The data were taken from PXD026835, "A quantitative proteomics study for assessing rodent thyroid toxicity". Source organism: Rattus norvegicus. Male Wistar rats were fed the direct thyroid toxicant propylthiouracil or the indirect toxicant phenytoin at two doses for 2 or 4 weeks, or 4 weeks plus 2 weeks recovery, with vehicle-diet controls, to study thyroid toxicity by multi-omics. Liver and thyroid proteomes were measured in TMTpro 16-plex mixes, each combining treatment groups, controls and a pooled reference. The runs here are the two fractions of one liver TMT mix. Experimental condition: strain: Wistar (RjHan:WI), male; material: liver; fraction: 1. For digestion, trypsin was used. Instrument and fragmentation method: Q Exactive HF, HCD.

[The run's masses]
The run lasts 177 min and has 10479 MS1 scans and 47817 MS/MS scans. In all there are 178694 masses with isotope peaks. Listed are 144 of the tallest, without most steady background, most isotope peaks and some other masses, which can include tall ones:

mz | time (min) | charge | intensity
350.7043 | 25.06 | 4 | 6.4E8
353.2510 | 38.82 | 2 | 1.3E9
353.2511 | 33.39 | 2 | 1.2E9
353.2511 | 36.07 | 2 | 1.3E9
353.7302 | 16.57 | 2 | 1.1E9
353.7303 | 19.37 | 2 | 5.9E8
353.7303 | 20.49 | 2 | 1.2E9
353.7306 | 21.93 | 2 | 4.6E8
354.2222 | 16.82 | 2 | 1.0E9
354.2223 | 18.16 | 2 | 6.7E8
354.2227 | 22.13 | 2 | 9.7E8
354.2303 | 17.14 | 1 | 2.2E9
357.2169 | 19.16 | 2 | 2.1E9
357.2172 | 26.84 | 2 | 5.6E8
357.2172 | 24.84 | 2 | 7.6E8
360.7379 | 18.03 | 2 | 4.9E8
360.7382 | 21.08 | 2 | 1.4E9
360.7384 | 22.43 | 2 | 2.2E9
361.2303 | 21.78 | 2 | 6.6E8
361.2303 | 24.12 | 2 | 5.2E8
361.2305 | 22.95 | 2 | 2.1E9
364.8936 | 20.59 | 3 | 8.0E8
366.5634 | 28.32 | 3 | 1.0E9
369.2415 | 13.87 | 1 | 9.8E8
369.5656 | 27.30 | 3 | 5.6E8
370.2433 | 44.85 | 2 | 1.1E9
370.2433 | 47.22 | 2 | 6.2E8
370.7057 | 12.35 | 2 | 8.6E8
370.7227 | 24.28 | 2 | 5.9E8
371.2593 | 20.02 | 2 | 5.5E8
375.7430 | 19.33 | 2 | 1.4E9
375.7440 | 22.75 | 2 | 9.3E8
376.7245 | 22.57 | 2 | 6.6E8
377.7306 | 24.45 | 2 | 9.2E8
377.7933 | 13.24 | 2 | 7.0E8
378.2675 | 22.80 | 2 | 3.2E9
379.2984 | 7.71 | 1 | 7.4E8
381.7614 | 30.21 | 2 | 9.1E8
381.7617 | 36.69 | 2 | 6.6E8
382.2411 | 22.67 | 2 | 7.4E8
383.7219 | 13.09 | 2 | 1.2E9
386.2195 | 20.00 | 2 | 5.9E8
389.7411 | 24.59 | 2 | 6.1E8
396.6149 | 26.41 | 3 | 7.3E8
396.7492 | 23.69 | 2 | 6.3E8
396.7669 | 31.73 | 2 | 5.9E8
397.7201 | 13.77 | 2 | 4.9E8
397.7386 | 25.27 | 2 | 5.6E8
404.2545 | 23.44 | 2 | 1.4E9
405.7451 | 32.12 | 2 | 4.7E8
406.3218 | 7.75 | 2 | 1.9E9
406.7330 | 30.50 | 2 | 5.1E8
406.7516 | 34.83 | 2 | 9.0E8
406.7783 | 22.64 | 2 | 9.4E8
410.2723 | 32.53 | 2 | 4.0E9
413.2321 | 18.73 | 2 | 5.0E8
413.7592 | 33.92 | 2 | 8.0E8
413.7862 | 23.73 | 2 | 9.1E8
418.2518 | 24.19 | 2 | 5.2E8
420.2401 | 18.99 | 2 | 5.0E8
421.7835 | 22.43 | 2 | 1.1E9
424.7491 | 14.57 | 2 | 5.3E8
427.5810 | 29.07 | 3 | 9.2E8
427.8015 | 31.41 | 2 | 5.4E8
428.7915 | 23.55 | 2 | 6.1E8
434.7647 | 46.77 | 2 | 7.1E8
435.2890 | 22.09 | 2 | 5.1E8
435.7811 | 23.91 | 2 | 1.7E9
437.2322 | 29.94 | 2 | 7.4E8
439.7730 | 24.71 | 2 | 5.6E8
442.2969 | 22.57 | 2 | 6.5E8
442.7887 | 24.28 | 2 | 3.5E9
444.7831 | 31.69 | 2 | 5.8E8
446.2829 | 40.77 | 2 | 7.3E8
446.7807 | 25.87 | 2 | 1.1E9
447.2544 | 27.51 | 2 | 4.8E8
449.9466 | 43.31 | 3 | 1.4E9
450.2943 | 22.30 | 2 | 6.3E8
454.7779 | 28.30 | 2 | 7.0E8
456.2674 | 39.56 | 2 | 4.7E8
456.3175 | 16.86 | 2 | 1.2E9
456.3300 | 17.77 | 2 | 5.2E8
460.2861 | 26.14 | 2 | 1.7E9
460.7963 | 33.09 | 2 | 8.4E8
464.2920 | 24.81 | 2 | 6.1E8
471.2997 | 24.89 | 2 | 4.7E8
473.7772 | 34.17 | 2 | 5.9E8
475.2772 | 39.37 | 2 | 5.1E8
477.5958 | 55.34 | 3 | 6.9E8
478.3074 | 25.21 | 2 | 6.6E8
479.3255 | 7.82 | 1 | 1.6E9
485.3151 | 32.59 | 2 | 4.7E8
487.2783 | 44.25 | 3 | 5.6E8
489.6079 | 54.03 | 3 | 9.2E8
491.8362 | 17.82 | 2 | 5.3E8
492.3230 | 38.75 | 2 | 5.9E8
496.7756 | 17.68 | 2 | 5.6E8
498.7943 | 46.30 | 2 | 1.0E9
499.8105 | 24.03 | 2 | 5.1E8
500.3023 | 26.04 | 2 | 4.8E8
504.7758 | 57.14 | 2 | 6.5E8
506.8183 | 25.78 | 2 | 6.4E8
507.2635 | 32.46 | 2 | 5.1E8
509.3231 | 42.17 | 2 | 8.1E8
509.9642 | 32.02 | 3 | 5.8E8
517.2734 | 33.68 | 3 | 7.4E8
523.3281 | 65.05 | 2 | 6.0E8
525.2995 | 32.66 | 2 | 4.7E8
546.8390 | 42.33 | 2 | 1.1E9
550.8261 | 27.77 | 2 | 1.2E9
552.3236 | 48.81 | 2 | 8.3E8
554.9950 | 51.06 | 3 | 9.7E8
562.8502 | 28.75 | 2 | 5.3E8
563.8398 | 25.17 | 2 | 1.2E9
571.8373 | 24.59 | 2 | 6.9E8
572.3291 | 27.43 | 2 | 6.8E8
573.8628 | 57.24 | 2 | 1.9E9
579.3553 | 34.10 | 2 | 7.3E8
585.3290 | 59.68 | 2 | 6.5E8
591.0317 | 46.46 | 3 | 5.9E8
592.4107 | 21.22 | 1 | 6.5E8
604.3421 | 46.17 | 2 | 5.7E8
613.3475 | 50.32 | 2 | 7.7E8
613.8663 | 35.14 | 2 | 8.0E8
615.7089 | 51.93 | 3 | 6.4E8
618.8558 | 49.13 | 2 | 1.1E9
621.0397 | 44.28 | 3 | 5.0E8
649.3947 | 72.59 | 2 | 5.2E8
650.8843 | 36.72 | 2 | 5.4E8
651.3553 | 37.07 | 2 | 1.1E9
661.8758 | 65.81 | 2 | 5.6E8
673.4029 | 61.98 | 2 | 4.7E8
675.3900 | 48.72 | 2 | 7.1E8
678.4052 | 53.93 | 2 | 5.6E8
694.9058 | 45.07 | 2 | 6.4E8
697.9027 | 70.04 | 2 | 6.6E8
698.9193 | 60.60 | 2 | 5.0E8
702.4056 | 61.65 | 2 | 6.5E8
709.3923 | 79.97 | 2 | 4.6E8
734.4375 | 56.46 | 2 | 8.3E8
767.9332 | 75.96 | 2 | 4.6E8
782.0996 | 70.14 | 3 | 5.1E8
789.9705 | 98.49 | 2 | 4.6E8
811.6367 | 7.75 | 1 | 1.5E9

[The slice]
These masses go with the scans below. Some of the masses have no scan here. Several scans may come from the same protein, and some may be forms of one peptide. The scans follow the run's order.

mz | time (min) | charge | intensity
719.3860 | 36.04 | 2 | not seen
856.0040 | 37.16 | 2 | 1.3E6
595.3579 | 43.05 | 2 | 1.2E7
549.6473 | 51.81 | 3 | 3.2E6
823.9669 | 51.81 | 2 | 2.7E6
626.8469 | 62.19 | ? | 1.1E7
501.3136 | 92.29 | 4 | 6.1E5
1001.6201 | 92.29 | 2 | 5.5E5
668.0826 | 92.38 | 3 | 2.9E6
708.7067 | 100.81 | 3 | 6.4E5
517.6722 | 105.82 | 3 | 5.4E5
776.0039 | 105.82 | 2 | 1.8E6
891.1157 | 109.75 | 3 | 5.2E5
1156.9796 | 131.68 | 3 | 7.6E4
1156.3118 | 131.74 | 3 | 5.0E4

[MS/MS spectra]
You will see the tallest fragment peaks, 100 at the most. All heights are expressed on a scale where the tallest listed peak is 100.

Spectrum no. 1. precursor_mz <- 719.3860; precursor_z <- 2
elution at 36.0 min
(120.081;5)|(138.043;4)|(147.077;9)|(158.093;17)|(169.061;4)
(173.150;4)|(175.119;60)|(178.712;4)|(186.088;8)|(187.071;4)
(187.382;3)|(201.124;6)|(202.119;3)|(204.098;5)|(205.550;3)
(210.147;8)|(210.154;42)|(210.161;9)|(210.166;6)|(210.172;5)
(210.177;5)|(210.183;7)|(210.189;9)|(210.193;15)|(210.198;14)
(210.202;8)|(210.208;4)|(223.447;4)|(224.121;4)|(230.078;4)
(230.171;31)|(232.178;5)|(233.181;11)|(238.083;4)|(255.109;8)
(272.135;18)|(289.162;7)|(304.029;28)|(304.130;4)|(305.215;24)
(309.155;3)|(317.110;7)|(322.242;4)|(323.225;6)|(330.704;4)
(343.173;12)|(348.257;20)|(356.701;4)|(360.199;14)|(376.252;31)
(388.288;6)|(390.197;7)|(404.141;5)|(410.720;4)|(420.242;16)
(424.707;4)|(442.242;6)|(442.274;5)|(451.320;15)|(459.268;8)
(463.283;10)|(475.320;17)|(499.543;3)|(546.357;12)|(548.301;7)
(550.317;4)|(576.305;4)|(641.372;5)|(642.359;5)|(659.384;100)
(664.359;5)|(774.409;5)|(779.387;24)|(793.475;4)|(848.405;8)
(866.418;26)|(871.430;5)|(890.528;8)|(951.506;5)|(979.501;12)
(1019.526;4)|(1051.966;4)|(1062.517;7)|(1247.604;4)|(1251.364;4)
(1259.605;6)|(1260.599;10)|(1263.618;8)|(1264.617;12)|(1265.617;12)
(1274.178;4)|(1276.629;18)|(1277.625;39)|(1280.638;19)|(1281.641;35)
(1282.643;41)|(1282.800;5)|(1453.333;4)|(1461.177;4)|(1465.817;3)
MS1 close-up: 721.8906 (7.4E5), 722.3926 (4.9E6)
Interpretation: [TMTpro]-ASSNDSLVANR (confidence 99%)
Assignments:
- y1-NH3, 158.093
- y1, 175.119
- y2-NH3, 272.135
- y2, 289.162
- whole tag, 305.215
- internal SND, 317.110
- y3-NH3, 343.173
- a1, 348.257
- y3, 360.199
- b1, 376.252
- internal SSND, 404.141
- y4-NH3, 442.242
- y4, 459.268
- b2, 463.283
- b3, 550.317
- y6-H2O, 641.372
- y6-NH3, 642.359
- y6, 659.384
- b4, 664.359
- y7, 774.409
- b5, 779.387
- b6-H2O, 848.405
- b6, 866.418
- y8-NH3, 871.430
- a7, 951.506
- b7, 979.501
- y10, 1062.517

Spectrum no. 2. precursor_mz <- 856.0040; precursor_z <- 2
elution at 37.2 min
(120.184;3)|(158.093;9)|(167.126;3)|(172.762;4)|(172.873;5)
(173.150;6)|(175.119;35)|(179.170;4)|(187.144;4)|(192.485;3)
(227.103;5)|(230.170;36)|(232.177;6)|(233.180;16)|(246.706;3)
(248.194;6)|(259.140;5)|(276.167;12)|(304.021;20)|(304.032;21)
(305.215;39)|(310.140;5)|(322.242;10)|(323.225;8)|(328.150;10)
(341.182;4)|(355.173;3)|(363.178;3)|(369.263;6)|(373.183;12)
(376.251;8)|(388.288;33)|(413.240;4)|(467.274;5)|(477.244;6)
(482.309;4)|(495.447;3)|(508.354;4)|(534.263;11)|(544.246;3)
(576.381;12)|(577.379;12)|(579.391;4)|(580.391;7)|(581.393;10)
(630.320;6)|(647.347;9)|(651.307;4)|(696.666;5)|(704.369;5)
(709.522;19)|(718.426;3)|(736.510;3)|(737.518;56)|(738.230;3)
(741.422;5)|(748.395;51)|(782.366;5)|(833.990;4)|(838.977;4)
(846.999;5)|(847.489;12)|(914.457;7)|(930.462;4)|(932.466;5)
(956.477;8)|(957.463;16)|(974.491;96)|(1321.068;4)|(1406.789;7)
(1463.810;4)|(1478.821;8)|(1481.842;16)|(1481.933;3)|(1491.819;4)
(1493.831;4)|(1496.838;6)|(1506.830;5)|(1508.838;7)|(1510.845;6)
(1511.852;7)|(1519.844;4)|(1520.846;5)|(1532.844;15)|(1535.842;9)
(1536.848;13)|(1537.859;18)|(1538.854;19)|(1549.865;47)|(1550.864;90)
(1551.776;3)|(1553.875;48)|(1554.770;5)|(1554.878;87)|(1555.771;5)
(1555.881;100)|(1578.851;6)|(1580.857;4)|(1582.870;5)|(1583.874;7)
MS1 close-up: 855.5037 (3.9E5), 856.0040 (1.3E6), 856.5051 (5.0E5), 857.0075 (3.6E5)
Interpretation: [TMTpro]-K[TMTpro]PETLGSNTR (confidence 99%)
Assignments:
- y1-NH3, 158.093
- y1, 175.119
- y2-NH3, 259.140
- y2, 276.167
- whole tag, 305.215
- internal PET-H2O, 310.140
- internal PET, 328.150
- y3-NH3, 373.183
- y4, 477.244
- y5, 534.263
- y6-NH3, 630.320
- y6, 647.347
- a1, 709.522
- b8(2+), 718.426
- b1, 737.518
- y7, 748.395
- precursor-H2O(2+), 846.999
- precursor-NH3(2+), 847.489
- y9-H2O, 956.477
- y9-NH3, 957.463
- y9, 974.491

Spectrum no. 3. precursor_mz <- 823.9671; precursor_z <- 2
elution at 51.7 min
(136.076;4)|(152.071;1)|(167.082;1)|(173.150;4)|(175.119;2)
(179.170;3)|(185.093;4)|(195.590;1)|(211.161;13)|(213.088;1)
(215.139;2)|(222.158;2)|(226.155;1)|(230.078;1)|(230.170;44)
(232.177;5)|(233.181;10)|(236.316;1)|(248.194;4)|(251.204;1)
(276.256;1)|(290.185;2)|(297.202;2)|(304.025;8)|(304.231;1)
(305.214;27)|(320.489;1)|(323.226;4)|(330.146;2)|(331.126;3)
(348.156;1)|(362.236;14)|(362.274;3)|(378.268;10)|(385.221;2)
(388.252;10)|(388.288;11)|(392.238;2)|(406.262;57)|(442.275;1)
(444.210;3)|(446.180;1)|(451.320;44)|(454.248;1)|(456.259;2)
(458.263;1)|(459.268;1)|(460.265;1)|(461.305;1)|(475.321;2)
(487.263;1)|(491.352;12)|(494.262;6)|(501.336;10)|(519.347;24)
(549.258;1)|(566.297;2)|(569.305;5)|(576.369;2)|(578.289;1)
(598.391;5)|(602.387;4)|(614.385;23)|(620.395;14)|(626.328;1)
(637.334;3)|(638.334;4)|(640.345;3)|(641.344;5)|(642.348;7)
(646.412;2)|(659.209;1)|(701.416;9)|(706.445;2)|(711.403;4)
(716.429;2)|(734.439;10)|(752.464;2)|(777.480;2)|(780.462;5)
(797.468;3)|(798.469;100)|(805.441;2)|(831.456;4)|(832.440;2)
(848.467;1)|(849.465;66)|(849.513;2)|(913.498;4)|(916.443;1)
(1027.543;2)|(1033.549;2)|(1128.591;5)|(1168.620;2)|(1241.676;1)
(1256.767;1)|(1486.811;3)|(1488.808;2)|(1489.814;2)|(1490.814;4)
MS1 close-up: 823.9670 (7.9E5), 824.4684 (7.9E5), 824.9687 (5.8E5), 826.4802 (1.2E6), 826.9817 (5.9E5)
Interpretation: [TMTpro]-TITNDPSYK[TMTpro] (confidence 99%)
Assignments:
- imm Y, 136.076
- internal PS-H2O, 167.082
- internal PS, 185.093
- internal DP, 213.088
- internal IT, 215.139
- internal ND, 230.078
- whole tag, 305.214
- internal PSY-H2O, 330.146
- internal TND, 331.126
- internal PSY, 348.156
- a1, 378.268
- b1, 406.262
- internal ITND, 444.210
- y1, 451.320
- a2, 491.352
- b2-H2O, 501.336
- b2, 519.347
- b3-H2O, 602.387
- y2, 614.385
- b3, 620.395
- y3, 701.416
- a4, 706.445
- b4-H2O, 716.429
- b4, 734.439
- y4-H2O, 780.462
- y4, 798.469
- b5-H2O, 831.456
- b5-NH3, 832.440
- b5, 849.465
- y5, 913.498
- y6, 1027.543
- b7, 1033.549
- y7, 1128.591
- y8, 1241.676

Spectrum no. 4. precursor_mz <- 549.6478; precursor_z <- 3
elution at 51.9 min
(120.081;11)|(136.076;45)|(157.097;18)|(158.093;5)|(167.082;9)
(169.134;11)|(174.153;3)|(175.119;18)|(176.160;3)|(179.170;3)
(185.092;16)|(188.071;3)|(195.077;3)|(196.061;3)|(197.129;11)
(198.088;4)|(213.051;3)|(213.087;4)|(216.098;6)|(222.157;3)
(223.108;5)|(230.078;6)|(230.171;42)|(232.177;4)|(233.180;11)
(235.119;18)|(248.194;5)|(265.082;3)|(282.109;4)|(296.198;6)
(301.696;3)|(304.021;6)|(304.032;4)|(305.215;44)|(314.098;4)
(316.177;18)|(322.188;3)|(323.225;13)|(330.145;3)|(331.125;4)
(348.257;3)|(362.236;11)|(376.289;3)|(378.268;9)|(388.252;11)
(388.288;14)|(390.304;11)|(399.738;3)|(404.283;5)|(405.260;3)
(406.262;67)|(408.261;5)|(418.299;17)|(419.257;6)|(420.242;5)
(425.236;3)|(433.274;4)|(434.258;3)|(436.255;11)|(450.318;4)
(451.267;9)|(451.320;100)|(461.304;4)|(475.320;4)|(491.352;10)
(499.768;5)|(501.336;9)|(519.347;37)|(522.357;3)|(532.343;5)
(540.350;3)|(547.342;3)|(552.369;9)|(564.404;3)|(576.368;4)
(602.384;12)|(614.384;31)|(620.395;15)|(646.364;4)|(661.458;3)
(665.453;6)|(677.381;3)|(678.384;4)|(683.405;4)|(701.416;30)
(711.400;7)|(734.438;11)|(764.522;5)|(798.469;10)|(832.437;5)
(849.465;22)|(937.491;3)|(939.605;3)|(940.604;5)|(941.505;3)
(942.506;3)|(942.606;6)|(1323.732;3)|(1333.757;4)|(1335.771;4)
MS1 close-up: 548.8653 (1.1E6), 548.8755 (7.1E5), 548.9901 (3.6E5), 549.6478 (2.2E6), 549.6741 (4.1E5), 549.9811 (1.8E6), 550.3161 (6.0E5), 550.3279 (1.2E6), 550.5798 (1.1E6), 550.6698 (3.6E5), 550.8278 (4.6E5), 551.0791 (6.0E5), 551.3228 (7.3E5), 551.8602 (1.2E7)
Same neutral mass as scan 3, at another charge and at about the same time. Shared peaks include scan 3's b2, b3, b4, b5, y1, y2, y3 and y4.
Interpretation: [TMTpro]-TITNDPSYK[TMTpro] (confidence 99%)
Assignments:
- imm Y, 136.076
- internal PS-CO, 157.097
- internal PS-H2O, 167.082
- internal PS, 185.092
- internal TN-H2O, 198.088
- internal DP, 213.087
- internal TN, 216.098
- internal ND, 230.078
- whole tag, 305.215
- internal TND, 331.125
- a1, 378.268
- y4(2+), 399.738
- b1, 406.262
- y1, 451.320
- a2, 491.352
- b2-H2O, 501.336
- b2, 519.347
- b3-H2O, 602.384
- y2, 614.384
- b3, 620.395
- y3-H2O, 683.405
- y3, 701.416
- b4, 734.438
- y4, 798.469
- b5-NH3, 832.437
- b5, 849.465

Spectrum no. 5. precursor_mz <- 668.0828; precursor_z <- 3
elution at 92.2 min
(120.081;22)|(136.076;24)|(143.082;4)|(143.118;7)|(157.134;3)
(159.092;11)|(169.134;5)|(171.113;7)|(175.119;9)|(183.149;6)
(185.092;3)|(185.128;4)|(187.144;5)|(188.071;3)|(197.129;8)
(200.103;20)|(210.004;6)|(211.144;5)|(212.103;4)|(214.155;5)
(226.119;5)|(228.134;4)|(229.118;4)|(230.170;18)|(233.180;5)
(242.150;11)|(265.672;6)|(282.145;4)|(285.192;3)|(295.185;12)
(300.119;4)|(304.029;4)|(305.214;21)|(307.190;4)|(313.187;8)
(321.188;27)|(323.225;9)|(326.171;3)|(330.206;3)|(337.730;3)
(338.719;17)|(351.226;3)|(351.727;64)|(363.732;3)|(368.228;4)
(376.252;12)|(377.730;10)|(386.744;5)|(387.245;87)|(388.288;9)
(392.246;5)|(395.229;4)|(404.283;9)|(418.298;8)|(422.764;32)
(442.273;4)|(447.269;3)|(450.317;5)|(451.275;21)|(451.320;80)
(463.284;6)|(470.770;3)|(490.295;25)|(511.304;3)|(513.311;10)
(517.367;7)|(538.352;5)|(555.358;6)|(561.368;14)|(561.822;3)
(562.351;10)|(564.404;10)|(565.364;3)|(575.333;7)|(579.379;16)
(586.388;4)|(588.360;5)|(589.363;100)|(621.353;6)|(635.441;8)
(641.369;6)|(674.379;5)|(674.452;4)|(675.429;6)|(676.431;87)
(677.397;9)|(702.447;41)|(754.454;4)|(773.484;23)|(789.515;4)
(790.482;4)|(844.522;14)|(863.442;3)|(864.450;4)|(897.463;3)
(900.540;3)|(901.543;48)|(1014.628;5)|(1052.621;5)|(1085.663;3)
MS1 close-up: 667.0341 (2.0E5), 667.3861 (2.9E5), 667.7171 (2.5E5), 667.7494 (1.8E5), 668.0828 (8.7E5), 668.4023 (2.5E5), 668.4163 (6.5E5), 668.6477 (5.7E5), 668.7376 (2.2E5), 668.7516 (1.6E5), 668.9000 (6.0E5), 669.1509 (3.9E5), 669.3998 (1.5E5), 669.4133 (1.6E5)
Interpretation: [TMTpro]-ANVIAAGLAQIPQK[TMTpro] (confidence 99%)
Assignments:
- internal AA, 143.082
- internal GL-CO, 143.118
- internal IA-CO, 157.134
- internal GL, 171.113
- internal IP-CO, 183.149
- internal IA, 185.128
- internal AQ, 200.103
- internal IP, 211.144
- internal QI-CO, 214.155
- internal PQ, 226.119
- internal QI, 242.150
- whole tag, 305.214
- internal LAQ, 313.187
- y3-NH3(2+), 330.206
- y3(2+), 338.719
- b1, 376.252
- y4-NH3(2+), 386.744
- y1, 451.320
- b2, 490.295
- a3, 561.368
- y2-NH3, 562.351
- y2, 579.379
- b3, 589.363
- a4, 674.452
- y3, 676.431
- b4, 702.447
- b5, 773.484
- y4, 789.515
- b6, 844.522
- y5-NH3, 900.540
- b7, 901.543
- b8, 1014.628
- b9, 1085.663

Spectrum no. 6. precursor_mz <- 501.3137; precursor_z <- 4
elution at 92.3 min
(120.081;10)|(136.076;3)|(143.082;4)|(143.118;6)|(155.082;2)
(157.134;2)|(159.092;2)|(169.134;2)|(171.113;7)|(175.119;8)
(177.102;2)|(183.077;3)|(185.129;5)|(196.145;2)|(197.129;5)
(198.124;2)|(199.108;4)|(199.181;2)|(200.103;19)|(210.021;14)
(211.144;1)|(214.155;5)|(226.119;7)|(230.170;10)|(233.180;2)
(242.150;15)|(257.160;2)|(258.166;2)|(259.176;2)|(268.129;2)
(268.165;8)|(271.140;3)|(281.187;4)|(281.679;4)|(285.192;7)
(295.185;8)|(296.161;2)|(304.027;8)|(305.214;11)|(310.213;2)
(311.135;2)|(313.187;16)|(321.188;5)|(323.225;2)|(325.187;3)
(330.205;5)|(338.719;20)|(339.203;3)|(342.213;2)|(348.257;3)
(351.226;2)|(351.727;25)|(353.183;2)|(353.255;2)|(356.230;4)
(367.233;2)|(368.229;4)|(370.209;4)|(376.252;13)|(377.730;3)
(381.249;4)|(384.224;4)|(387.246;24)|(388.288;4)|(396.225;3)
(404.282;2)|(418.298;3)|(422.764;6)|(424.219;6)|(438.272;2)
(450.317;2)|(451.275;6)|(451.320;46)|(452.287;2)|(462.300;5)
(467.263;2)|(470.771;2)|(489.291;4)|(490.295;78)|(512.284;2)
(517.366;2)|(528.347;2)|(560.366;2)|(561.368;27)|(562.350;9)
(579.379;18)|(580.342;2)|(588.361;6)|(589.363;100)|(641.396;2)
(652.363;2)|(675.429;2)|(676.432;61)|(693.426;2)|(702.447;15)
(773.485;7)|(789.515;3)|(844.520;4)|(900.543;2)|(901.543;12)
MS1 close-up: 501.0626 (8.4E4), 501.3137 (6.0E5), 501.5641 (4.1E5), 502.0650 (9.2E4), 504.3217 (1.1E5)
The same neutral mass as scan 5, in a different charge state and at about the same time. Recurring here: that scan's b5, b6, b7, y1, y2, y3, y3(2+) and y4.
Interpretation: [TMTpro]-ANVIAAGLAQIPQK[TMTpro] (confidence 99%)
Assignments:
- internal AA, 143.082
- internal GL-CO, 143.118
- internal IA-CO, 157.134
- internal GL, 171.113
- internal IA, 185.129
- internal PQ-CO, 198.124
- internal AQ, 200.103
- internal IP, 211.144
- internal QI-CO, 214.155
- internal PQ, 226.119
- internal QI, 242.150
- y2-NH3(2+), 281.679
- whole tag, 305.214
- internal LAQ, 313.187
- y3-NH3(2+), 330.205
- y3(2+), 338.719
- internal QIP, 339.203
- a1, 348.257
- internal GLAQ, 370.209
- b1, 376.252
- y1, 451.320
- a2, 462.300
- internal QIPQ, 467.263
- b2, 490.295
- a3, 561.368
- y2-NH3, 562.350
- y2, 579.379
- b3, 589.363
- y3, 676.432
- b4, 702.447
- b5, 773.485
- y4, 789.515
- b6, 844.520
- y5-NH3, 900.543
- b7, 901.543

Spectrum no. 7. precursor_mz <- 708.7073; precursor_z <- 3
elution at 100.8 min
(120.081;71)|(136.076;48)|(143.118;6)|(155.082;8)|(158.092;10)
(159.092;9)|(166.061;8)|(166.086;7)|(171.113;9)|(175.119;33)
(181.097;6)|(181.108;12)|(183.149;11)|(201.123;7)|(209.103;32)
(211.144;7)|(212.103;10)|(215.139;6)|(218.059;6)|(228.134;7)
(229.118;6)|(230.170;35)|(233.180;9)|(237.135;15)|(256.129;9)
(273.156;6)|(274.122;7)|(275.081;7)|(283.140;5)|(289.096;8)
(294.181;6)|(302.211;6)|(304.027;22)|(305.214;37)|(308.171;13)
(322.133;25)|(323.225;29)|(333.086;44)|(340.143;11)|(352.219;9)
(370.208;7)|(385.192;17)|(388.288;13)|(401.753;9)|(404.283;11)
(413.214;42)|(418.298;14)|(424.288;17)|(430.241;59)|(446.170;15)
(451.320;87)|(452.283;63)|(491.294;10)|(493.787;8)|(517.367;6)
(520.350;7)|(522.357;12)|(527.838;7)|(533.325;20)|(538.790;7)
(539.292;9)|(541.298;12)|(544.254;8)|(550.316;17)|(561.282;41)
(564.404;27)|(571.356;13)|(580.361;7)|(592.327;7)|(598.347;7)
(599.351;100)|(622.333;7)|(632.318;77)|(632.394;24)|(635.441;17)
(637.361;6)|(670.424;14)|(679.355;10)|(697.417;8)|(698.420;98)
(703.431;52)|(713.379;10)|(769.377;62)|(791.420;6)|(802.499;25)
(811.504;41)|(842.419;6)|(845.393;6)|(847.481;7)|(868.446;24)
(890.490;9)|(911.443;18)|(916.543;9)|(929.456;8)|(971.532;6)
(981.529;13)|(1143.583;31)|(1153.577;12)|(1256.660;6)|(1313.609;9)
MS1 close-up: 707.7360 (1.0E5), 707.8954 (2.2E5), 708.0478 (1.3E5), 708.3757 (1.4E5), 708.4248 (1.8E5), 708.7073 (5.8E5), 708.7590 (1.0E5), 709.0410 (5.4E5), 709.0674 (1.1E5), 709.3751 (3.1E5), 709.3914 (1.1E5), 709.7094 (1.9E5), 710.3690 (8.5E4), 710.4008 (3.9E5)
Interpretation: [TMTpro]-FFVLC[Carbamidomethyl]GDLVHAMPGTR (confidence 99%)
Assignments:
- imm F, 120.081
- internal PG, 155.082
- y1-NH3, 158.092
- y1, 175.119
- internal HA-CO, 181.108
- internal DL-CO, 201.123
- internal HA, 209.103
- internal C[Carbamidomethyl]G, 218.059
- internal DL, 229.118
- internal VH, 237.135
- internal PGT, 256.129
- internal LC[Carbamidomethyl], 274.122
- whole tag, 305.214
- internal VHA, 308.171
- internal C[Carbamidomethyl]GD, 333.086
- internal HAM, 340.143
- y7(2+), 385.192
- y4-NH3, 413.214
- a1, 424.288
- y4, 430.241
- internal LC[Carbamidomethyl]GD, 446.170
- b1, 452.283
- y5-NH3, 544.254
- y5, 561.282
- a2, 571.356
- b2, 599.351
- y6, 632.318
- a3, 670.424
- b3, 698.420
- y7, 769.377
- b4, 811.504
- y8, 868.446
- b5, 971.532
- y9, 981.529
- b7, 1143.583
- y11, 1153.577
- b8, 1256.660
- y12, 1313.609

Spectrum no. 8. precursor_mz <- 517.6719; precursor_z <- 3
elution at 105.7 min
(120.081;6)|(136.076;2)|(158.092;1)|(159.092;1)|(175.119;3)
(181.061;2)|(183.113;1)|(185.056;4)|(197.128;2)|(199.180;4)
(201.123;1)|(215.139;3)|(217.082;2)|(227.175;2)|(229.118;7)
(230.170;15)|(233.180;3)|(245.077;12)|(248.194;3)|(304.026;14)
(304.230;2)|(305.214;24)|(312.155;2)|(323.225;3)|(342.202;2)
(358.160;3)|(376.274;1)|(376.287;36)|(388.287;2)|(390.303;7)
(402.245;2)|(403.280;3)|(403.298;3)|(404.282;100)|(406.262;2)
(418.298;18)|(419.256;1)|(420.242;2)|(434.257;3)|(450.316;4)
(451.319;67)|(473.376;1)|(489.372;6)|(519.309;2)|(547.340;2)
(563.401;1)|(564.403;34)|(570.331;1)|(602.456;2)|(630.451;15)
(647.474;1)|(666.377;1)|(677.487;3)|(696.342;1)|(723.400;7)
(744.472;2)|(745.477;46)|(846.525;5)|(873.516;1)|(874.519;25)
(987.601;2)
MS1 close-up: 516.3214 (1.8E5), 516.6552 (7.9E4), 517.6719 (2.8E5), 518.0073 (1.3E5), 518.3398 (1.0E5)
Interpretation: [TMTpro]-VILDELLK[TMTpro] (confidence 95%)
Assignments:
- internal IL-CO, 199.180
- internal LD-CO, 201.123
- internal DE-CO, 217.082
- internal IL, 227.175
- internal LD, 229.118
- internal DE, 245.077
- whole tag, 305.214
- internal ILD, 342.202
- internal LDE, 358.160
- a1, 376.287
- b1, 404.282
- y1, 451.319
- a2, 489.372
- y2, 564.403
- a3, 602.456
- b3, 630.451
- y3, 677.487
- b4, 745.477
- a5, 846.525
- b5, 874.519
- b6, 987.601

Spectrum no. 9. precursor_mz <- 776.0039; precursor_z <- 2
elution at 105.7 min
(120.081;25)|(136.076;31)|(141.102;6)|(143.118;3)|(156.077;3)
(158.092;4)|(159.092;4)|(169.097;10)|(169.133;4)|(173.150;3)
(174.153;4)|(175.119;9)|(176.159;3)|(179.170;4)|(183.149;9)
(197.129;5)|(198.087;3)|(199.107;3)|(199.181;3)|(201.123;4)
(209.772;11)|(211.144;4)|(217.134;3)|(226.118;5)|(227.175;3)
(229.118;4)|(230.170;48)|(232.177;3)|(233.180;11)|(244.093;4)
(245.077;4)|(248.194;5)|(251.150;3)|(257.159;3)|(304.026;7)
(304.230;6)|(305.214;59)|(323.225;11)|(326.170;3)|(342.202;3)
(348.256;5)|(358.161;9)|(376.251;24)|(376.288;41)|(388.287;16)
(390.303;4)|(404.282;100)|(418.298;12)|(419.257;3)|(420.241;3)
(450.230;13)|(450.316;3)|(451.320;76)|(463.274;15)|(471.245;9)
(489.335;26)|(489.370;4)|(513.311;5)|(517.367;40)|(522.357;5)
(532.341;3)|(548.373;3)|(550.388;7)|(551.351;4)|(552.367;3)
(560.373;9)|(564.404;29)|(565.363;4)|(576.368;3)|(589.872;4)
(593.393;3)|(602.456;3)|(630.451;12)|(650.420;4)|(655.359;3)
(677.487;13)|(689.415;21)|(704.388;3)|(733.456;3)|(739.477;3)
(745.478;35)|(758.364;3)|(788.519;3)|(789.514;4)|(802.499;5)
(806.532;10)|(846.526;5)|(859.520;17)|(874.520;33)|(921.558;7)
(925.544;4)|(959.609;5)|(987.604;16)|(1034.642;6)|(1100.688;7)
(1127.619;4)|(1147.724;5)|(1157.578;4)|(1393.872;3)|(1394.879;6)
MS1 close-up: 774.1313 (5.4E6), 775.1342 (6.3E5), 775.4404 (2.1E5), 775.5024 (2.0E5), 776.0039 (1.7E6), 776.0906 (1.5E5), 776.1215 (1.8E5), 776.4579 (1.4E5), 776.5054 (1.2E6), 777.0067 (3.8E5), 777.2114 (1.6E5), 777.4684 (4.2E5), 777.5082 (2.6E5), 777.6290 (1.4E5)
The same neutral mass as scan 8, in a different charge state and at about the same time. The peaks in common include that scan's b1, b3, b4, b5, b6, y1, y2 and y3.
Interpretation: [TMTpro]-VILDELLK[TMTpro] (confidence 95%)
Assignments:
- internal IL-CO, 199.181
- internal LD-CO, 201.123
- internal IL, 227.175
- internal LD, 229.118
- internal DE, 245.077
- whole tag, 305.214
- internal ILD, 342.202
- internal LDE, 358.161
- a1, 376.288
- b1, 404.282
- y1, 451.320
- internal ILDE, 471.245
- a2, 489.370
- b2, 517.367
- y2, 564.404
- y7-H2O(2+), 565.363
- a3, 602.456
- b3, 630.451
- y3, 677.487
- b4, 745.478
- y4-H2O, 788.519
- y4, 806.532
- a5, 846.526
- b5, 874.520
- y5, 921.558
- a6, 959.609
- b6, 987.604
- y6, 1034.642
- b7, 1100.688
- y7, 1147.724

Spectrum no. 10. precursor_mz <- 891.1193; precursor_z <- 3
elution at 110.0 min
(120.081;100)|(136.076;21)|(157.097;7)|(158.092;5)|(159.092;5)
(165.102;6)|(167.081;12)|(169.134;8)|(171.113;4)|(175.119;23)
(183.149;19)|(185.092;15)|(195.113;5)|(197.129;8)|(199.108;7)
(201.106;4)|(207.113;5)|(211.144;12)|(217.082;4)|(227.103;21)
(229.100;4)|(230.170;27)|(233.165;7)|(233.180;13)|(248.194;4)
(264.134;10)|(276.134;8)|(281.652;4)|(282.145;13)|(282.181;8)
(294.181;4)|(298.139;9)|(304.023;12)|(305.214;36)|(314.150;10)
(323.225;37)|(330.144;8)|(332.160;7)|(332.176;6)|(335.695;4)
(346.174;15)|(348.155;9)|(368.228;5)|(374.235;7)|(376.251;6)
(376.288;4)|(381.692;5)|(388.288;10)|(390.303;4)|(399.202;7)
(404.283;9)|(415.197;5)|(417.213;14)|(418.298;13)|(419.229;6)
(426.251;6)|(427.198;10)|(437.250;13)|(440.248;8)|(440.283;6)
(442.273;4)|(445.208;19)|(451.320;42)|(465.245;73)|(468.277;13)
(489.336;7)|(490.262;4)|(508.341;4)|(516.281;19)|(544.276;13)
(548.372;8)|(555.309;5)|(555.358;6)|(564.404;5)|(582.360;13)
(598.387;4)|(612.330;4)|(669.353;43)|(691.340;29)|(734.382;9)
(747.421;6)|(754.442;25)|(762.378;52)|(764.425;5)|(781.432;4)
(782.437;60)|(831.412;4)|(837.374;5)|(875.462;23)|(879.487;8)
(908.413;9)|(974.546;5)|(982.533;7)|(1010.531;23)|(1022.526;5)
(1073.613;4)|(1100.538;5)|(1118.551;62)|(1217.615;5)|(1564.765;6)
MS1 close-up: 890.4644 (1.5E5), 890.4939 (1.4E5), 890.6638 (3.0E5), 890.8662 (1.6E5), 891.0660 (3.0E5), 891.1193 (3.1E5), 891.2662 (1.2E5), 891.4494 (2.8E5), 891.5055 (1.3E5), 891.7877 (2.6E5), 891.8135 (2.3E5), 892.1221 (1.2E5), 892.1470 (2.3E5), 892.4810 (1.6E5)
Interpretation: [TMTpro]-YSGGLPMPPSYVPIAMSELSDR (confidence 99%)
Assignments:
- imm Y, 136.076
- y1-NH3, 158.092
- y1, 175.119
- internal PPS-H2O, 264.134
- internal PPS, 282.145
- internal PIA, 282.181
- whole tag, 305.214
- internal PSY-H2O, 330.144
- internal PSY, 348.155
- a1, 440.283
- internal PPSY, 445.208
- b1, 468.277
- y4, 490.262
- internal PPSYV, 544.276
- b2, 555.309
- b3, 612.330
- b4, 669.353
- a5, 754.442
- b5-H2O, 764.425
- b5, 782.437
- y15(2+), 831.412
- y7, 837.374
- b6, 879.487
- y8, 908.413
- a7, 982.533
- b7, 1010.531
- y10-H2O, 1100.538
- y10, 1118.551
- y11, 1217.615
- y14, 1564.765

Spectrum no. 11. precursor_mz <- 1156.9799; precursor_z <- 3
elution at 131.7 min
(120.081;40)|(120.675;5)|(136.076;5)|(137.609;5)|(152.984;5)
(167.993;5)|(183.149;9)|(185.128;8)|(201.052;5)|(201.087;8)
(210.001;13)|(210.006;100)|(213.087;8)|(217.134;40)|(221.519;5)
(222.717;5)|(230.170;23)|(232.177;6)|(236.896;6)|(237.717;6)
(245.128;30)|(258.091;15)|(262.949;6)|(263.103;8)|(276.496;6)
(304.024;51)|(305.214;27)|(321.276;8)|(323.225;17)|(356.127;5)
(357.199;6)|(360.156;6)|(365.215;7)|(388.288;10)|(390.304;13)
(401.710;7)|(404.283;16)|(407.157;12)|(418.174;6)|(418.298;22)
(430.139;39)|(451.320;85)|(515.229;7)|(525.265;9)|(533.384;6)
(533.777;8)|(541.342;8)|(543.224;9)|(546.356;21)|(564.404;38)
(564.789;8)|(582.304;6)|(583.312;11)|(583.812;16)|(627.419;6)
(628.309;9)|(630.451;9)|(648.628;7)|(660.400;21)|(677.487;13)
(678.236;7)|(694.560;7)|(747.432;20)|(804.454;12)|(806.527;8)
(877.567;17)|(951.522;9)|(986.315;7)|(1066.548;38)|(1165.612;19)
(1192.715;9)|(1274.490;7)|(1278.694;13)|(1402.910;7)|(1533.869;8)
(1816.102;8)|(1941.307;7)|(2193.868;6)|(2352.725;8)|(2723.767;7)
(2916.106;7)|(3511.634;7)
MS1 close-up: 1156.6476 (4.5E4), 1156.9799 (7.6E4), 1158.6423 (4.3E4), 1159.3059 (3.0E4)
Interpretation: [TMTpro]-LQNSGFDVILADPFIPC[Carbamidomethyl]GDLLAEILK[TMTpro] via the M+2 peak (confidence 99%)
Assignments:
- imm F, 120.081
- whole tag, 305.214
- internal DPF, 360.156
- a1, 390.304
- internal SGFD, 407.157
- b1, 418.298
- internal PC[Carbamidomethyl]GD, 430.139
- y1, 451.320
- internal PC[Carbamidomethyl]GDL, 543.224
- b2, 546.356
- y2, 564.404
- b3, 660.400
- y3, 677.487
- b4, 747.432
- b5, 804.454
- y4, 806.527
- y5, 877.567
- b6, 951.522
- b7, 1066.548
- b8, 1165.612
- b9, 1278.694

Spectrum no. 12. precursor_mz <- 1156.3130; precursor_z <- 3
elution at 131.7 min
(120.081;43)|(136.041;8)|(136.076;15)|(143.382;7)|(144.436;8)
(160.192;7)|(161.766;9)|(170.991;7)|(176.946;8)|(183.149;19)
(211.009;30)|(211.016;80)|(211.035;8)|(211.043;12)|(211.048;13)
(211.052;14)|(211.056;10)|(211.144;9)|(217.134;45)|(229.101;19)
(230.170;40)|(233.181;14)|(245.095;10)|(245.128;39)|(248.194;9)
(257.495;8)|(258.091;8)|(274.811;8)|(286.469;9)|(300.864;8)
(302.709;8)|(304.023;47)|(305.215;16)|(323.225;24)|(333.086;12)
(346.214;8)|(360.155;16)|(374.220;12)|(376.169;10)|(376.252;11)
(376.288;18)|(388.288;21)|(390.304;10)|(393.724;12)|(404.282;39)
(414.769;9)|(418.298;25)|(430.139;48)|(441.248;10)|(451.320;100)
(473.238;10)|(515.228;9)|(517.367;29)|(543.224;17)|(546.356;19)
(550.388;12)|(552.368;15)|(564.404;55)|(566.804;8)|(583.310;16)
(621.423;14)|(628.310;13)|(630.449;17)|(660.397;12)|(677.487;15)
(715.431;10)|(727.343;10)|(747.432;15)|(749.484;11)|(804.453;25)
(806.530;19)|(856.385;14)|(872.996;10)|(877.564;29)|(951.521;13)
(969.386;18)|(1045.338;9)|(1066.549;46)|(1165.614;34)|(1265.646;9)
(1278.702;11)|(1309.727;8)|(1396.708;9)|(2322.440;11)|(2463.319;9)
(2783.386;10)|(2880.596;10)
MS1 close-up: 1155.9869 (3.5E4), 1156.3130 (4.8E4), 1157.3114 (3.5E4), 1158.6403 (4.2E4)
Interpretation: [TMTpro]-LQNSGFDVILADPFIPC[Carbamidomethyl]GDLLAEILK[TMTpro] (confidence 99%)
Assignments:
- imm F, 120.081
- whole tag, 305.215
- internal C[Carbamidomethyl]GD, 333.086
- internal DPF, 360.155
- a1, 390.304
- b1, 418.298
- internal PC[Carbamidomethyl]GD, 430.139
- y1, 451.320
- internal DPFI, 473.238
- internal PC[Carbamidomethyl]GDL, 543.224
- b2, 546.356
- y7(2+), 552.368
- y2, 564.404
- b3, 660.397
- y3, 677.487
- b4, 747.432
- b5, 804.453
- y4, 806.530
- y5, 877.564
- b6, 951.521
- b7, 1066.549
- b8, 1165.614
- b9, 1278.702

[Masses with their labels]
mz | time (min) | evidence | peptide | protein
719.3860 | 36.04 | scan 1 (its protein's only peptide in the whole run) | [TMTpro]-ASSNDSLVANR | Tmpo (rests on one peptide)
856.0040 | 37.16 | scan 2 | [TMTpro]-K[TMTpro]PETLGSNTR | Ugt2b34
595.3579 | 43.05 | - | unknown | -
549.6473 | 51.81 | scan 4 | [TMTpro]-TITNDPSYK[TMTpro] | Ugt2b34
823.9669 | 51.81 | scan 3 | [TMTpro]-TITNDPSYK[TMTpro] | Ugt2b34
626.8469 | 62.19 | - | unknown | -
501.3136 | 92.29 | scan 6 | [TMTpro]-ANVIAAGLAQIPQK[TMTpro] | Ugt2b34
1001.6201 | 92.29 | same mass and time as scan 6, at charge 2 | [TMTpro]-ANVIAAGLAQIPQK[TMTpro] | Ugt2b34
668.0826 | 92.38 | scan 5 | [TMTpro]-ANVIAAGLAQIPQK[TMTpro] | Ugt2b34
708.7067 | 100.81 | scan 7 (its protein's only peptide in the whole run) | [TMTpro]-FFVLC[Carbamidomethyl]GDLVHAMPGTR | Cpped1 (rests on one peptide)
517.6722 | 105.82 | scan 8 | [TMTpro]-VILDELLK[TMTpro] | Ugt2b34
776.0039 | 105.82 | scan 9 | [TMTpro]-VILDELLK[TMTpro] | Ugt2b34
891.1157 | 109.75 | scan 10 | [TMTpro]-YSGGLPMPPSYVPIAMSELSDR | Ugt2b34
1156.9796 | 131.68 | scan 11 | [TMTpro]-LQNSGFDVILADPFIPC[Carbamidomethyl]GDLLAEILK[TMTpro] via the M+2 peak | Ugt2b34
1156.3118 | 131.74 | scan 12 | [TMTpro]-LQNSGFDVILADPFIPC[Carbamidomethyl]GDLLAEILK[TMTpro] | Ugt2b34

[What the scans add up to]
- Scans 2, 3, 4, 5, 6, 8, 9, 10, 11 and 12: 6 peptides of UDP-glucuronosyltransferase (Ugt2b34, D4A132). These scans cover residues 43-50, 143-168, 186-207, 324-337, 346-355 and 434-442 of its 532 residues.